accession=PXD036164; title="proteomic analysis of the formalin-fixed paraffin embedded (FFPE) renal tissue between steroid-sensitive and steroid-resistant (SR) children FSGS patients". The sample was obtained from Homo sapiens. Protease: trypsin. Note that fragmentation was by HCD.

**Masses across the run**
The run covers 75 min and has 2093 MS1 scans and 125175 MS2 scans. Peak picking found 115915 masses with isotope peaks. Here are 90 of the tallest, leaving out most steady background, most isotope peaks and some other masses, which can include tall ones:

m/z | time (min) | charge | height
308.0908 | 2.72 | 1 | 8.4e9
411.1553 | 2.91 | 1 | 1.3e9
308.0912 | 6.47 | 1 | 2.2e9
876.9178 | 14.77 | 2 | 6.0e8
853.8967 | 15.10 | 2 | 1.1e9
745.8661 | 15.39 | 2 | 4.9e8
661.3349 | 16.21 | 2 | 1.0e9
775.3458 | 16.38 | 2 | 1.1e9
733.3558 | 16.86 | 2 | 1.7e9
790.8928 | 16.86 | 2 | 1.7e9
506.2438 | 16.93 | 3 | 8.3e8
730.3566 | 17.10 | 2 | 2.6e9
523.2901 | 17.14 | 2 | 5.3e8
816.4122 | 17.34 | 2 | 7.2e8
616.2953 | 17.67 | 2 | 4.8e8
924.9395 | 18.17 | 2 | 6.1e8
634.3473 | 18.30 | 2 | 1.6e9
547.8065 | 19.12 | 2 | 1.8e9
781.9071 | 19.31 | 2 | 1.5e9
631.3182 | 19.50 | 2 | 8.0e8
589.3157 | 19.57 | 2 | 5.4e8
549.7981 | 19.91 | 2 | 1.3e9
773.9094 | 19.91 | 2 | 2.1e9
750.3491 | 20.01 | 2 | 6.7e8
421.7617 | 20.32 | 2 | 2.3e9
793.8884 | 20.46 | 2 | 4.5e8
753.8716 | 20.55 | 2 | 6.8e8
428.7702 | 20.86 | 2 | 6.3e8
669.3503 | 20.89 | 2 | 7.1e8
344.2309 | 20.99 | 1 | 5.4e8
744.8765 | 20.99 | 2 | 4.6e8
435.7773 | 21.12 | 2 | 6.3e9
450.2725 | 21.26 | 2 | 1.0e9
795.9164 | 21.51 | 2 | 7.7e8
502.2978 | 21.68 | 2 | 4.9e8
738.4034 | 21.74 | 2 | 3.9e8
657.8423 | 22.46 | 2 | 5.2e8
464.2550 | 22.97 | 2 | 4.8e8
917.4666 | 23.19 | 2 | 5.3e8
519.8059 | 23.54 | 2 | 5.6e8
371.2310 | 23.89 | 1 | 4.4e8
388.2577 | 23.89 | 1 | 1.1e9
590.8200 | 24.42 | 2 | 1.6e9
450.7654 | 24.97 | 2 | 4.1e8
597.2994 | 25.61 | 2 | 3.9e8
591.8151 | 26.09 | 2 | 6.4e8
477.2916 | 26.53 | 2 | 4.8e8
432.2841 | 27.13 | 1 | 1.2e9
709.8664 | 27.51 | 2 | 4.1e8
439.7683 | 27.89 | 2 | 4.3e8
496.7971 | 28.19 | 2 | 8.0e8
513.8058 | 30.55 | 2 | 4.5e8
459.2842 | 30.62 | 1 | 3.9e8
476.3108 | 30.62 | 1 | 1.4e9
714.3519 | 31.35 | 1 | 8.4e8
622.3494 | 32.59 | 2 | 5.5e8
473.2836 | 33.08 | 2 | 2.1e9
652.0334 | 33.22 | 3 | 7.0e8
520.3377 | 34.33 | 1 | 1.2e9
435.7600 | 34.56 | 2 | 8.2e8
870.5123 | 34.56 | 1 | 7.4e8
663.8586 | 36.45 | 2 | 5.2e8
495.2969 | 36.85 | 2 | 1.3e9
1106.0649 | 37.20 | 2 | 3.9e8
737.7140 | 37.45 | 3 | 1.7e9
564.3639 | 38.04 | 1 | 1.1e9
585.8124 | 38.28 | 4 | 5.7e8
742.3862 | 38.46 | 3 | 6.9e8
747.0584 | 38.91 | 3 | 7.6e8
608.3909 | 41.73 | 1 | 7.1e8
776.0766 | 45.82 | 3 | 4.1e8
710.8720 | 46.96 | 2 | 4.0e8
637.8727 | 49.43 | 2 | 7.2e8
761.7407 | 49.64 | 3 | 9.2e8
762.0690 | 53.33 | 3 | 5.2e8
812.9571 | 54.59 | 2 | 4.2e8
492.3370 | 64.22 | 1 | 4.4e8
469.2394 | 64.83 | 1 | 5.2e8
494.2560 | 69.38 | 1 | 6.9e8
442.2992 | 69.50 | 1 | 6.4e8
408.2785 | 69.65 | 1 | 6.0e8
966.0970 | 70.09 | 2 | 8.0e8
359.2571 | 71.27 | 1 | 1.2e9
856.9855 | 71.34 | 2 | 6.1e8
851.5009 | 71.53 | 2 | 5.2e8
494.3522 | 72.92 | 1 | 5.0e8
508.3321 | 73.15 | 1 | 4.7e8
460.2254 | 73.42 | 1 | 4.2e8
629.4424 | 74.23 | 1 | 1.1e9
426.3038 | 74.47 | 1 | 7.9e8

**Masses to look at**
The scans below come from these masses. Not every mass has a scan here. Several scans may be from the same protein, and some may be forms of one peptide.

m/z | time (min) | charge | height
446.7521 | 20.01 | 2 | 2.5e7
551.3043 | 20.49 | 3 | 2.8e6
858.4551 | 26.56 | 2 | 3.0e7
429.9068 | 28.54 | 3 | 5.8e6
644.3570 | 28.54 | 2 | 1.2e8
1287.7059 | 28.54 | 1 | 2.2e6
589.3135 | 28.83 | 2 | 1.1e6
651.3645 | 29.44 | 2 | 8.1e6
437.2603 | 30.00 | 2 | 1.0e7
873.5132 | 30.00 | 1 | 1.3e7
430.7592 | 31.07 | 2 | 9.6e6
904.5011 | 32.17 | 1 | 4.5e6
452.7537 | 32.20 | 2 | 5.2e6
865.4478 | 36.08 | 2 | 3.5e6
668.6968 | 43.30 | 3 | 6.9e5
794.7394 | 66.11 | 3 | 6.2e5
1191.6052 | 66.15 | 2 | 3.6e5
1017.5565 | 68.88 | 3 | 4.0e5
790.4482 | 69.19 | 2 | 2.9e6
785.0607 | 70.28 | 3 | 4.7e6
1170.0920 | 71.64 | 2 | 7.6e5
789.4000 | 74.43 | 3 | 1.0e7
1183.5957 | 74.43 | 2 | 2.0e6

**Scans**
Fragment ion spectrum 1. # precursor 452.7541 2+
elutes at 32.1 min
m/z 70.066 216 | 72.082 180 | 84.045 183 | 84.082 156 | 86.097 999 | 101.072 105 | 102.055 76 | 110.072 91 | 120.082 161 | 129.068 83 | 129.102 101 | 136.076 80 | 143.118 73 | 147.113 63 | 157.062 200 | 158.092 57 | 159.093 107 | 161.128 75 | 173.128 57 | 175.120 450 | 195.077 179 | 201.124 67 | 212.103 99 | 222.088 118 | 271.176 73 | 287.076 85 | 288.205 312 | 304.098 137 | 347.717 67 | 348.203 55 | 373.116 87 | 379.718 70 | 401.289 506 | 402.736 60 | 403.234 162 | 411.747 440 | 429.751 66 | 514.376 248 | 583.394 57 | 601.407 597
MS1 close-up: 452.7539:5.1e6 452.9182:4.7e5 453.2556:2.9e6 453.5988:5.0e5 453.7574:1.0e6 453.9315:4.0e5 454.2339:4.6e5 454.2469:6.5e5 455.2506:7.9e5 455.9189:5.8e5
Peak annotations:
y1	175.120
y2	288.205
y3	401.289
y4	514.376
y5	601.407
b1	157.062
b2	304.098
y1-17	158.092
y2-17	271.176
y5-18	583.394
b3-18	373.116
a1	129.068
internal SL-28	173.128
internal SL	201.124
Imm-Q-17	84.045
Imm-L/I	86.097
Imm-Q	101.072
Best match: (fo)-QM(ox)SLLLR (strong)
Source protein: ATP synthase F(1) complex subunit alpha, mitochondrial (ATP5F1A, P25705)

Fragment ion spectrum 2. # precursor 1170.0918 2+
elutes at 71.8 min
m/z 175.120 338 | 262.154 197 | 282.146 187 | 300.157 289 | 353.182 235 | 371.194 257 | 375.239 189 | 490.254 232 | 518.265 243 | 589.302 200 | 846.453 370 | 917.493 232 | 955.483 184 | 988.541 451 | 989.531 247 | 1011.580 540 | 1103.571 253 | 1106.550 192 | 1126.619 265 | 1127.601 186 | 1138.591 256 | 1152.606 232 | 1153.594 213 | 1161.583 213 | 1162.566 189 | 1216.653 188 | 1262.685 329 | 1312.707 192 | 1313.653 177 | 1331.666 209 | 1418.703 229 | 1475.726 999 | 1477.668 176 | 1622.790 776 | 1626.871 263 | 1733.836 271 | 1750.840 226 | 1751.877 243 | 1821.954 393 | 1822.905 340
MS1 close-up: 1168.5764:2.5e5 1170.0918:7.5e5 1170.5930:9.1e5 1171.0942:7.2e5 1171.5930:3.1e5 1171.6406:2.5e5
Peak annotations:
y1	175.120
y2	262.154
y3	375.239
y7	846.453
y8	917.493
y9	988.541
y10	1103.571
y11	1216.653
y12	1331.666
y13	1418.703
y14	1475.726
y15	1622.790
y16	1750.840
b3	300.157
b4	371.194
b5	518.265
b6	589.302
y12-18	1313.653
y16-17	1733.836
b3-18	282.146
b4-18	353.182
prec-17^2+	1161.583
Best match: EVAAFAQFGSDLDAATQ(deam)QLLSR (weak) or EVAAFAQFGSDLDAATQQ(deam)LLSR (weak)
Source protein: ATP synthase F(1) complex subunit alpha, mitochondrial (ATP5F1A, P25705)

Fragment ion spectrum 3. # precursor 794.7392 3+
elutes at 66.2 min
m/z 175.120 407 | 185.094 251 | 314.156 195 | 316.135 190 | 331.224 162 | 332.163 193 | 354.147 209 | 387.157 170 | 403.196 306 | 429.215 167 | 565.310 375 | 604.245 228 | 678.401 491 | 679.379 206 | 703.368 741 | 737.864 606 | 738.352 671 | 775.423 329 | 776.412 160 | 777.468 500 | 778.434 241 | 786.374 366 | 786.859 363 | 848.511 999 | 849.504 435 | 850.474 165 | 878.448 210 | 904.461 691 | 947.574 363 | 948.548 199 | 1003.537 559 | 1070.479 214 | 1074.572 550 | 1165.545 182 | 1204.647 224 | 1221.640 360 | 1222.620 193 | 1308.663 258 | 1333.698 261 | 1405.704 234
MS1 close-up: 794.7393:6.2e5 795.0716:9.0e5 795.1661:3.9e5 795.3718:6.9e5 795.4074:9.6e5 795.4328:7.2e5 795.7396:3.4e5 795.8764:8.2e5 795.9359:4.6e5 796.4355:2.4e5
Peak annotations:
y1	175.120
y5	565.310
y6	678.401
y7	777.468
y8	848.511
y9	947.574
y11	1204.647
y12	1333.698
b3-17	354.147
b5-17	604.245
internal PM(ox)A	316.135
internal M(ox)AI	332.163
internal PM(ox)AI	429.215
Best match: (cam)-QGQYSPM(ox)AIEEQVAVIYAGVR (very weak) or (cam)-QGQYSP(ox)MAIEEQVAVIYAGVR (very weak)
Source protein: ATP synthase F(1) complex subunit alpha, mitochondrial (ATP5F1A, P25705), if the peptide is right

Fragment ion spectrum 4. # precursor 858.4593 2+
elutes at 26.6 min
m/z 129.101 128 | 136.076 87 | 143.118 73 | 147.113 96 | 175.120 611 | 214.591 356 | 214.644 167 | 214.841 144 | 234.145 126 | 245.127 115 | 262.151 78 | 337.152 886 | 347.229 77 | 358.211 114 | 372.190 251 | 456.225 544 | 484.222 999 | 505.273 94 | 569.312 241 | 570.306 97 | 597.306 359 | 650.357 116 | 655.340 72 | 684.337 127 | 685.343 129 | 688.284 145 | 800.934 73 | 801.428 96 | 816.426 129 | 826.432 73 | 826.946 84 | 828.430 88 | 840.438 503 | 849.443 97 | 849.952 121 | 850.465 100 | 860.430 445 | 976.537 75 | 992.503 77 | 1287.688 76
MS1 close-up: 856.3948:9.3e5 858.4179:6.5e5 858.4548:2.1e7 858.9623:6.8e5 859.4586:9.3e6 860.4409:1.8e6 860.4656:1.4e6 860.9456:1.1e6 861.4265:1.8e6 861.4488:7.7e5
Peak annotations: none made
Best match: no reliable match

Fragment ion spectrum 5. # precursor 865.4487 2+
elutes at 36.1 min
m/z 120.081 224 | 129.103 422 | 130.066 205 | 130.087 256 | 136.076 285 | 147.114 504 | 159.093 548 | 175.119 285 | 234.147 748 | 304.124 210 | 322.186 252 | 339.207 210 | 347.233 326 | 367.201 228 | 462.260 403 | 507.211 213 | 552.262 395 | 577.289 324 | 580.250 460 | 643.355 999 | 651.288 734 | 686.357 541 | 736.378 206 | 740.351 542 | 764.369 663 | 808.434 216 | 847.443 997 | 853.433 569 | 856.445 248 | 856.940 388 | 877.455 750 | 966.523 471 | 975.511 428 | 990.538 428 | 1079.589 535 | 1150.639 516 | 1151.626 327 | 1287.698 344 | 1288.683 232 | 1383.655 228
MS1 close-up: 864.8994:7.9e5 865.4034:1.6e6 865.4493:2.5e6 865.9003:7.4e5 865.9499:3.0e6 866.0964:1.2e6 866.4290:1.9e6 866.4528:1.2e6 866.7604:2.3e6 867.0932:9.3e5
Peak annotations:
y1	147.114
y2	234.147
y3	347.233
y4	462.260
y5	577.289
y6	740.351
y7	853.433
y8	966.523
y9	1079.589
y10	1150.639
y11	1287.698
b5	580.250
b6	651.288
b7	764.369
b8	877.455
b9	990.538
b12	1383.655
y1-18	129.103
y1-17	130.087
a7	736.378
prec-18^2+	856.445
prec-17^2+	856.940
internal HAL	322.186
internal IYDD	507.211
Imm-Y	136.076
Best match: (fo)-DNGKHALIIYDDLSK (moderate) or DNGK(fo)HALIIYDDLSK (very weak)
Source protein: ATP synthase F(1) complex subunit alpha, mitochondrial (ATP5F1A, P25705)

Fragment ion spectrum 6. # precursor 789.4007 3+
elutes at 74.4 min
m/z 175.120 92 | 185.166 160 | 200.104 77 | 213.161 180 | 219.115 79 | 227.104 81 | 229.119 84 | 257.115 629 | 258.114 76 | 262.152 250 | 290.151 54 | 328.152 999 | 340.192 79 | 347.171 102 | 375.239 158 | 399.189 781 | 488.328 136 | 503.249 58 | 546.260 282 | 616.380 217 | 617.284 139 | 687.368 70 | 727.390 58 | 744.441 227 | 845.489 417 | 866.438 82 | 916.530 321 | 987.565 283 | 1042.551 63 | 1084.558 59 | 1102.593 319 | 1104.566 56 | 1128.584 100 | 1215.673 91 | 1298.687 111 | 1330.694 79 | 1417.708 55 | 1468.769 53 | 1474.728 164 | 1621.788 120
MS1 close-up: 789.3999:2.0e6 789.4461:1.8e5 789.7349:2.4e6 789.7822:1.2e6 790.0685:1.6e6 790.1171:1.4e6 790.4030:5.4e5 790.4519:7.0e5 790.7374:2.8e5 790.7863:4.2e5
Peak annotations:
y1	175.120
y2	262.152
y3	375.239
y4	488.328
y5	616.380
y6	744.441
y7	845.489
y8	916.530
y9	987.565
y10	1102.593
y11	1215.673
y12	1330.694
b2	257.115
b3	328.152
b4	399.189
b5	546.260
y16-18^2+	866.438
a2	229.119
internal AQ	200.104
internal AF	219.115
internal AAF	290.151
internal FAQ	347.171
Best match: (fo)-EVAAFAQFGSDLDAATQQLLSR (strong)
Source protein: ATP synthase F(1) complex subunit alpha, mitochondrial (ATP5F1A, P25705)

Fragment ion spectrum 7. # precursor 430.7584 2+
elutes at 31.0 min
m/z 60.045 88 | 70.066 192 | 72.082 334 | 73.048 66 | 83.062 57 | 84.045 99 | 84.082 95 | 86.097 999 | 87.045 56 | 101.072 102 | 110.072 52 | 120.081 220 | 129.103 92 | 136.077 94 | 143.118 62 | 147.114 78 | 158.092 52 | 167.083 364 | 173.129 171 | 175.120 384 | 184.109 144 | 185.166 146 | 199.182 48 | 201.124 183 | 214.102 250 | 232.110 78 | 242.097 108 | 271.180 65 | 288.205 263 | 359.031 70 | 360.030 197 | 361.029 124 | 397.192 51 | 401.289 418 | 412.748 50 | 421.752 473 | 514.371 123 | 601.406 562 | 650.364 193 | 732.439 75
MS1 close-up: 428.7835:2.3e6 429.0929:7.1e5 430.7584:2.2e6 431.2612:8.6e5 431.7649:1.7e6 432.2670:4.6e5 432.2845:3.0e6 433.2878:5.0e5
Relative to scan 1, the neutral mass is about 43.99 Da lighter. The peaks in common include that scan's y1, y2, y3, y4 and y5.
Peak annotations:
y1	175.120
y2	288.205
y3	401.289
y4	514.371
y5	601.406
y1-17	158.092
y2-17	271.180
b2-18	242.097
a1	101.072
a2	232.110
prec-18^2+	421.752
internal SL-28	173.129
internal SL	201.124
Imm-S	60.045
Imm-Q-17	84.045
Imm-L/I	86.097
Best match: QMSLLLR (very strong)
Source protein: ATP synthase F(1) complex subunit alpha, mitochondrial (ATP5F1A, P25705)

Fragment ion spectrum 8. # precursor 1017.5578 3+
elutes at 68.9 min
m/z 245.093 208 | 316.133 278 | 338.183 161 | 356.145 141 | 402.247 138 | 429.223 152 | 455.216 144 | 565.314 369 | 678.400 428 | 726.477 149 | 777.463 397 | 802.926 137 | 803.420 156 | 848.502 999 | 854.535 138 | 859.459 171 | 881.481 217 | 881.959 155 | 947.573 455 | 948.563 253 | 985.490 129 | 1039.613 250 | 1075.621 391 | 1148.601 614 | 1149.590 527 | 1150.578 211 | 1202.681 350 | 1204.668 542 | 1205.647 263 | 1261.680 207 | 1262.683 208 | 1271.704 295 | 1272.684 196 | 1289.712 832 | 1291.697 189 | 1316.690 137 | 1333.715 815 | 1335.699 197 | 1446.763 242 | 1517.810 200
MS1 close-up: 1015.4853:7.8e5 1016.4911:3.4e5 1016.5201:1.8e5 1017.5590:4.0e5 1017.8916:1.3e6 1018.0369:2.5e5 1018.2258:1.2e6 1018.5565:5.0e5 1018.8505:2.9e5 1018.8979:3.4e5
Peak annotations:
y4	402.247
y5	565.314
y6	678.400
y7	777.463
y8	848.502
y9	947.573
y10	1075.621
y11	1204.668
y12	1333.715
y14	1517.810
y16^2+	881.481
b6	726.477
b7	854.535
b9	1039.613
b10	1202.681
b11	1289.712
b14^2+	802.926
b15^2+	859.459
y12-17	1316.690
b11-18	1271.704
b11-17	1272.684
internal PM(ox)A	316.133
Best match: LTELLK(me2)QGQYSPM(ox)AIEEQVAVIYAGVR (moderate) or LTELLK(me2)QGQYSP(ox)MAIEEQVAVIYAGVR (very weak)
Source protein: ATP synthase F(1) complex subunit alpha, mitochondrial (ATP5F1A, P25705), if the peptide is right

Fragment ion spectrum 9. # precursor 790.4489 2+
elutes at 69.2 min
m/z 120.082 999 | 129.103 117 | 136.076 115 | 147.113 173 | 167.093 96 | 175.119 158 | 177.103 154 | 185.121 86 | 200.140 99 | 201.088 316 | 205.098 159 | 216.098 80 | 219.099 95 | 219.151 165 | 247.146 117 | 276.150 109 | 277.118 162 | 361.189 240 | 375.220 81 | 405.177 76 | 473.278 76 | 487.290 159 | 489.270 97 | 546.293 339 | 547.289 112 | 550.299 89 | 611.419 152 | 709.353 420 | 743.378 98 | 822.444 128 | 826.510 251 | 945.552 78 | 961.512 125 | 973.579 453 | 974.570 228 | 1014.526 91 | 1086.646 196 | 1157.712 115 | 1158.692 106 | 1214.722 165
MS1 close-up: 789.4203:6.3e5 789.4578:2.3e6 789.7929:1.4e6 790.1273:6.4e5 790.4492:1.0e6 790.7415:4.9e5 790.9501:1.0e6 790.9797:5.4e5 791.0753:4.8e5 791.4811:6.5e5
Peak annotations:
y2	219.099
b5	611.419
b7	826.510
b8	973.579
b8^2+	487.290
b9	1086.646
b10	1157.712
b11	1214.722
y2-18	201.088
y4-18	405.177
internal GF-28	177.103
internal GF	205.098
internal TN	216.098
internal FE	277.118
Imm-F	120.082
Best match: LK(me2)EIVTNFLAGFEA (strong)
Source protein: ATP synthase F(1) complex subunit alpha, mitochondrial (ATP5F1A, P25705)

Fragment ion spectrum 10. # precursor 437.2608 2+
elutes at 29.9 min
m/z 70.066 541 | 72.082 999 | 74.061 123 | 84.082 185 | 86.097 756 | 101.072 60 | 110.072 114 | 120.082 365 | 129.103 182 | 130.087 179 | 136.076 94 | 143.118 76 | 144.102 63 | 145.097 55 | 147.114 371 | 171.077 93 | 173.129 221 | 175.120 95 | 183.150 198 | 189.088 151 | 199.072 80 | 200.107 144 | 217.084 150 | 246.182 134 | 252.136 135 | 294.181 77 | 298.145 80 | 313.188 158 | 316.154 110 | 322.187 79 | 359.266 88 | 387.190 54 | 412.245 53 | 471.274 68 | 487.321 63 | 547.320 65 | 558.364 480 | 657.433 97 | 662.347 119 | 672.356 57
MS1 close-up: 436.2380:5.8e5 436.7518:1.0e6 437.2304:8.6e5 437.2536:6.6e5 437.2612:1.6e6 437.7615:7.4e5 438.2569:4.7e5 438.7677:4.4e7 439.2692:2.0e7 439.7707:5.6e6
Peak annotations:
y1	147.114
y2	246.182
y3	359.266
y4	487.321
y5	558.364
y6	657.433
b2	217.084
b3	316.154
b4	387.190
y1-18	129.103
y1-17	130.087
b2-18	199.072
b3-18	298.145
a2	189.088
internal AQL	313.188
Imm-V	72.082
Imm-T	74.061
Imm-K-17	84.082
Imm-L/I	86.097
Imm-Q	101.072
Best match: (fo)-STVAQLVK (strong)
Source protein: ATP synthase F(1) complex subunit alpha, mitochondrial (ATP5F1A, P25705)

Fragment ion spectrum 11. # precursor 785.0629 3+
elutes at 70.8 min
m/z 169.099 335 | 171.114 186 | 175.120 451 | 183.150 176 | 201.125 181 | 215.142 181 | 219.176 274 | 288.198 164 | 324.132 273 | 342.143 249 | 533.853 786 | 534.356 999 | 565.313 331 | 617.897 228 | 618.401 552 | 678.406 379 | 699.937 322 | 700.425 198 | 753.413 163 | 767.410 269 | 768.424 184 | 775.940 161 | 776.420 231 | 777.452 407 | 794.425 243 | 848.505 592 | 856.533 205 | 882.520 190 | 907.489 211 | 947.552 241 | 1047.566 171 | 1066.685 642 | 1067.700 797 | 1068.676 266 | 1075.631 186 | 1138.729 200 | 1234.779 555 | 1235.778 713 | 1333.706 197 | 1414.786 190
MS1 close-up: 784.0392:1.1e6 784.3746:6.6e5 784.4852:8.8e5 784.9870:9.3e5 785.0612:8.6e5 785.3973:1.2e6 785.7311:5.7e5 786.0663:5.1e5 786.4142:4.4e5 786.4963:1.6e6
Peak annotations:
y1	175.120
y5	565.313
y8	848.505
y10	1075.631
y12	1333.706
b3	342.143
b3-18	324.132
Best match: (fo)-QGQYSPM(ox)AIEEQVAVIYAGVR (very weak) or (fo)-QGQYSP(ox)MAIEEQVAVIYAGVR (very weak)
Source protein: ATP synthase F(1) complex subunit alpha, mitochondrial (ATP5F1A, P25705), if the peptide is right

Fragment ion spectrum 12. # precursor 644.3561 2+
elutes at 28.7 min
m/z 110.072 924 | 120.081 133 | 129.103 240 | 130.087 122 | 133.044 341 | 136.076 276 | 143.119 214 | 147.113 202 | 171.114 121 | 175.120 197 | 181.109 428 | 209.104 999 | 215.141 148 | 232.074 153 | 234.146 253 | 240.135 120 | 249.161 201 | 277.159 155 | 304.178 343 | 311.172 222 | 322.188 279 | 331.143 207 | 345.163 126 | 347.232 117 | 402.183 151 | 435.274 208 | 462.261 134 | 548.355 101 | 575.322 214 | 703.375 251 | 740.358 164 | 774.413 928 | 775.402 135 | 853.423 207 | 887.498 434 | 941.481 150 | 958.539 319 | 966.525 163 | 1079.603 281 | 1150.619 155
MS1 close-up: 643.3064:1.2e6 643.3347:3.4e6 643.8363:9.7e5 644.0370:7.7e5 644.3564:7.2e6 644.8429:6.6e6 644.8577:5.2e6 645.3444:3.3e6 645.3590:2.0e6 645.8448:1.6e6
Peak annotations:
y1	147.113
y2	234.146
y3	347.232
y4	462.261
y6	740.358
y7	853.423
y8	966.525
y9	1079.603
y10	1150.619
b2	209.104
b3	322.188
b4	435.274
b5	548.355
b8	941.481
y1-18	129.103
y1-17	130.087
b3-18	304.178
a2	181.109
Imm-H	110.072
Imm-Y	136.076
Best match: HALIIYDDLSK (very strong)
Source protein: ATP synthase F(1) complex subunit alpha, mitochondrial (ATP5F1A, P25705)
Probable co-eluting peptide: GLC(cam)AIAQAESLR (2+, m/z 644.84): b2 171.114, y1 175.120, b3 331.143, b4 402.183, y6 703.375, y7 774.413, y8 887.498, y9 958.539

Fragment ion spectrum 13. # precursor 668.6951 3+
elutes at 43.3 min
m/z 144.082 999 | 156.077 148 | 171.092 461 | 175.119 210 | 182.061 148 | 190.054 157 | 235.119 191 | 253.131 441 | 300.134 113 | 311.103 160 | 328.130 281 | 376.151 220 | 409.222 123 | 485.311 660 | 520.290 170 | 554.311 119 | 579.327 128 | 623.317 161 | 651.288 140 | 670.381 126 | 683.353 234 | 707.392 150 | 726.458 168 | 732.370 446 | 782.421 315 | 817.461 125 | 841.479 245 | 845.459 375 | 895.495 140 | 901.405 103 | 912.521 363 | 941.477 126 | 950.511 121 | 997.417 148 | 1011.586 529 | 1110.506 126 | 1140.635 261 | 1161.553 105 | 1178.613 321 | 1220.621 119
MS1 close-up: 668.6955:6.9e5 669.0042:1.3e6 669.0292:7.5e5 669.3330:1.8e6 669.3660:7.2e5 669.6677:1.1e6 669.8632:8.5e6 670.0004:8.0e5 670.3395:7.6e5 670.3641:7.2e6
Peak annotations:
y1	175.119
y3	409.222
y5	579.327
y6	707.392
y8	950.511
y10	1178.613
b8	941.477
Best match: HALIIYDDLSK(fo)QAVAYR (weak)
Source protein: ATP synthase F(1) complex subunit alpha, mitochondrial (ATP5F1A, P25705), if the peptide is right

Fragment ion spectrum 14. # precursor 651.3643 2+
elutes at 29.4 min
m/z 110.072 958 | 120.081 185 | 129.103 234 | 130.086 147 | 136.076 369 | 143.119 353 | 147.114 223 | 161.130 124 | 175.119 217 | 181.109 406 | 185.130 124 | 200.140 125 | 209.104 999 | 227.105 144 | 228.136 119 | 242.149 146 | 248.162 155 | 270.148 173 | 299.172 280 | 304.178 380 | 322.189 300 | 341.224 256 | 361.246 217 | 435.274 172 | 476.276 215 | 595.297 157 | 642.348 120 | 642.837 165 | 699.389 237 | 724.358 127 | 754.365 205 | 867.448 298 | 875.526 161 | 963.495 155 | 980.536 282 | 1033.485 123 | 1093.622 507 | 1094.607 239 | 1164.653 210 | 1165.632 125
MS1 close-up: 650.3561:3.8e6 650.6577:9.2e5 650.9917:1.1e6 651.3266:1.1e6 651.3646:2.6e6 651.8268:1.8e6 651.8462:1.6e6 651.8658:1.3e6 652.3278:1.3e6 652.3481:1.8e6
Peak annotations: none made
Best match: no peptide assigned

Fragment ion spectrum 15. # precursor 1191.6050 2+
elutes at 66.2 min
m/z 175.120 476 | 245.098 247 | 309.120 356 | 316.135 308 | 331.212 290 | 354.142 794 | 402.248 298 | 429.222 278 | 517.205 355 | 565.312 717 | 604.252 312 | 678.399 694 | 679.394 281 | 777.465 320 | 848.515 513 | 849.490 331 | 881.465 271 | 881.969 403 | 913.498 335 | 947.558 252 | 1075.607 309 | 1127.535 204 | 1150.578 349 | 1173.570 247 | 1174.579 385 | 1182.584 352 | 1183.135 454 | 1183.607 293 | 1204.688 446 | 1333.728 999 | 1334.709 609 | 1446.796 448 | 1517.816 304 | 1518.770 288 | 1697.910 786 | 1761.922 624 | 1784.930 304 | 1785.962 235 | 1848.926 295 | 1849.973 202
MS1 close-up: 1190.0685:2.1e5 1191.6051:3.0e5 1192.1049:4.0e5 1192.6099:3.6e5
Peak annotations: none made
Best match: none found

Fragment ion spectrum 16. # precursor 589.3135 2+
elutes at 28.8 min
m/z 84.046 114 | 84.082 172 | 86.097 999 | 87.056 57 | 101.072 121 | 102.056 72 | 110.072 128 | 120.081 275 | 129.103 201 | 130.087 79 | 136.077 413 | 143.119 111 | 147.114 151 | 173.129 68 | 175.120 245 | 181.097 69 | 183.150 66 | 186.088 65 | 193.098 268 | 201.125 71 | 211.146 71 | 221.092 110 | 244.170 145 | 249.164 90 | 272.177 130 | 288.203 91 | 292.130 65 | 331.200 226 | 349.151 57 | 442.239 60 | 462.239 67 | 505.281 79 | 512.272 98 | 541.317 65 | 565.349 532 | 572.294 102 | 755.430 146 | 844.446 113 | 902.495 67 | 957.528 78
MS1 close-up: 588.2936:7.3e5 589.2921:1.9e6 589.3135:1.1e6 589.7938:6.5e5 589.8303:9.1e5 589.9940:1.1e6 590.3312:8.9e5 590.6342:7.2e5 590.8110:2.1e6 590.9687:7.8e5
Peak annotations:
y1	147.114
y3	331.200
y7	844.446
y8	957.528
b2	221.092
y1-18	129.103
y1-17	130.087
y4-18	442.239
a2	193.098
Imm-E-18	84.046
Imm-K-17	84.082
Imm-L/I	86.097
Imm-E	102.056
Imm-Y	136.077
Best match: GYLDK(fo)LEPSK (weak)
Source protein: ATP synthase F(1) complex subunit alpha, mitochondrial (ATP5F1A, P25705), if the peptide is right

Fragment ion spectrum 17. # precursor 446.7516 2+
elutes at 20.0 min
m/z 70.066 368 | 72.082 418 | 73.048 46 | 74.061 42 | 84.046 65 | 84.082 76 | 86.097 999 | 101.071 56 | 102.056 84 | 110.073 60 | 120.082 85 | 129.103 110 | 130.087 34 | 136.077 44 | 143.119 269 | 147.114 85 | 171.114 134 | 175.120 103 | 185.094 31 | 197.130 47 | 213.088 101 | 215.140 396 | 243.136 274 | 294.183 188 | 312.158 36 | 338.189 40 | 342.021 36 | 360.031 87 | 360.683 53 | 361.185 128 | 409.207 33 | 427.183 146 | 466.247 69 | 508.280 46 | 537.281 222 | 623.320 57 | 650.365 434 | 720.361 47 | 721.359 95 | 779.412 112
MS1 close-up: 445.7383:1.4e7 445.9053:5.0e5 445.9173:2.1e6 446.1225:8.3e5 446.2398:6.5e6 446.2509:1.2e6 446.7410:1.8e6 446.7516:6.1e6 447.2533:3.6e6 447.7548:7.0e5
Peak annotations:
y1	175.120
y2	338.189
y3	466.247
y4	537.281
y5	650.365
y6	779.412
b2	243.136
a2	215.140
Imm-E-18	84.046
Imm-L/I	86.097
Imm-Q	101.071
Imm-E	102.056
Imm-Y	136.077
Best match: LELAQYR (very strong)
Source protein: ATP synthase F(1) complex subunit alpha, mitochondrial (ATP5F1A, P25705)

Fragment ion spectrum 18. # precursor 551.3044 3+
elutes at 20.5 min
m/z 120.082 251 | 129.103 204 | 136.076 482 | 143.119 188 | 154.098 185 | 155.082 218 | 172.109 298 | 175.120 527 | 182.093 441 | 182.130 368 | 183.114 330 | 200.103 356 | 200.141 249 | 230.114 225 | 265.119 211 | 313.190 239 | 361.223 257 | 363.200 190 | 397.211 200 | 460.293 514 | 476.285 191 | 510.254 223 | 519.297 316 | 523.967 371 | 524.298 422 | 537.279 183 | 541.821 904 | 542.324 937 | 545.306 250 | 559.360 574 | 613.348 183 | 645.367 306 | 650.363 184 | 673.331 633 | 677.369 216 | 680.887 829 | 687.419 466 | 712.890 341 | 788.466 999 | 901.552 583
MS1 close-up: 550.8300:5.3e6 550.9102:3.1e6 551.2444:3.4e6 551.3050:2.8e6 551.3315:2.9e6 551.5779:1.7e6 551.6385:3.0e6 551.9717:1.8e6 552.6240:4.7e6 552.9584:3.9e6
Peak annotations:
y1	175.120
y4	537.279
y5	650.363
y11^2+	677.369
y12^2+	712.890
y11-64^2+	645.367
y12-64^2+	680.887
a2	200.141
prec-18^3+	545.306
Imm-Y	136.076
Best match: QVAGTM(ox)K(me2)LELAQYR (very weak)
Source protein: ATP synthase F(1) complex subunit alpha, mitochondrial (ATP5F1A, P25705), if the peptide is right

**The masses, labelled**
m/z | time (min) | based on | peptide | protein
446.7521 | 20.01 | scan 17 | LELAQYR | ATP5F1A
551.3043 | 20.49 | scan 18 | QVAGTM(ox)K(me2)LELAQYR (only a guess) | ATP5F1A, if the peptide is right
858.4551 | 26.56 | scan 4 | unassigned | -
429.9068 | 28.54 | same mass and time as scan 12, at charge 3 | HALIIYDDLSK | ATP5F1A
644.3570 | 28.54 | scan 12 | HALIIYDDLSK | ATP5F1A
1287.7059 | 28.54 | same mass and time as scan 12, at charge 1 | HALIIYDDLSK | ATP5F1A
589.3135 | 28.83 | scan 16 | GYLDK(fo)LEPSK (only a guess) | ATP5F1A, if the peptide is right
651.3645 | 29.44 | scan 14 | unassigned | -
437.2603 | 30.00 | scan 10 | (fo)-STVAQLVK | ATP5F1A
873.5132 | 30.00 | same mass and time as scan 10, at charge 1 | (fo)-STVAQLVK | ATP5F1A
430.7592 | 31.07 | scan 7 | QMSLLLR | ATP5F1A
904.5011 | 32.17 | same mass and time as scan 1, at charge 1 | (fo)-QM(ox)SLLLR | ATP5F1A
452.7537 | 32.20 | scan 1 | (fo)-QM(ox)SLLLR | ATP5F1A
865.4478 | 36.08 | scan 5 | (fo)-DNGKHALIIYDDLSK (site uncertain) | ATP5F1A
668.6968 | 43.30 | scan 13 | HALIIYDDLSK(fo)QAVAYR (only a guess) | ATP5F1A, if the peptide is right
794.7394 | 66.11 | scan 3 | (cam)-QGQYSPM(ox)AIEEQVAVIYAGVR (only a guess) | ATP5F1A, if the peptide is right
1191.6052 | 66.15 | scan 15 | unassigned | -
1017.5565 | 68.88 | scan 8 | LTELLK(me2)QGQYSPM(ox)AIEEQVAVIYAGVR (uncertain) | ATP5F1A, if the peptide is right
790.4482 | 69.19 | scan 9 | LK(me2)EIVTNFLAGFEA | ATP5F1A
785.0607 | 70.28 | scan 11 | (fo)-QGQYSPM(ox)AIEEQVAVIYAGVR (only a guess) | ATP5F1A, if the peptide is right
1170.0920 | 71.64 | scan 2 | EVAAFAQFGSDLDAATQ(deam)QLLSR (site uncertain) | ATP5F1A
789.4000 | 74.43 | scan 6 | (fo)-EVAAFAQFGSDLDAATQQLLSR | ATP5F1A
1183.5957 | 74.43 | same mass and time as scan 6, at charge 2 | (fo)-EVAAFAQFGSDLDAATQQLLSR | ATP5F1A

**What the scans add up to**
- Scans 1, 2, 5, 6, 7, 9, 10, 12 and 17: 7 peptides of ATP synthase F(1) complex subunit alpha, mitochondrial (ATP5F1A, P25705). These scans cover residues 254-261, 302-316, 323-329, 435-463 and 540-553 of its 553 residues. Scans 3, 8, 11, 13, 16 and 18 may belong here too.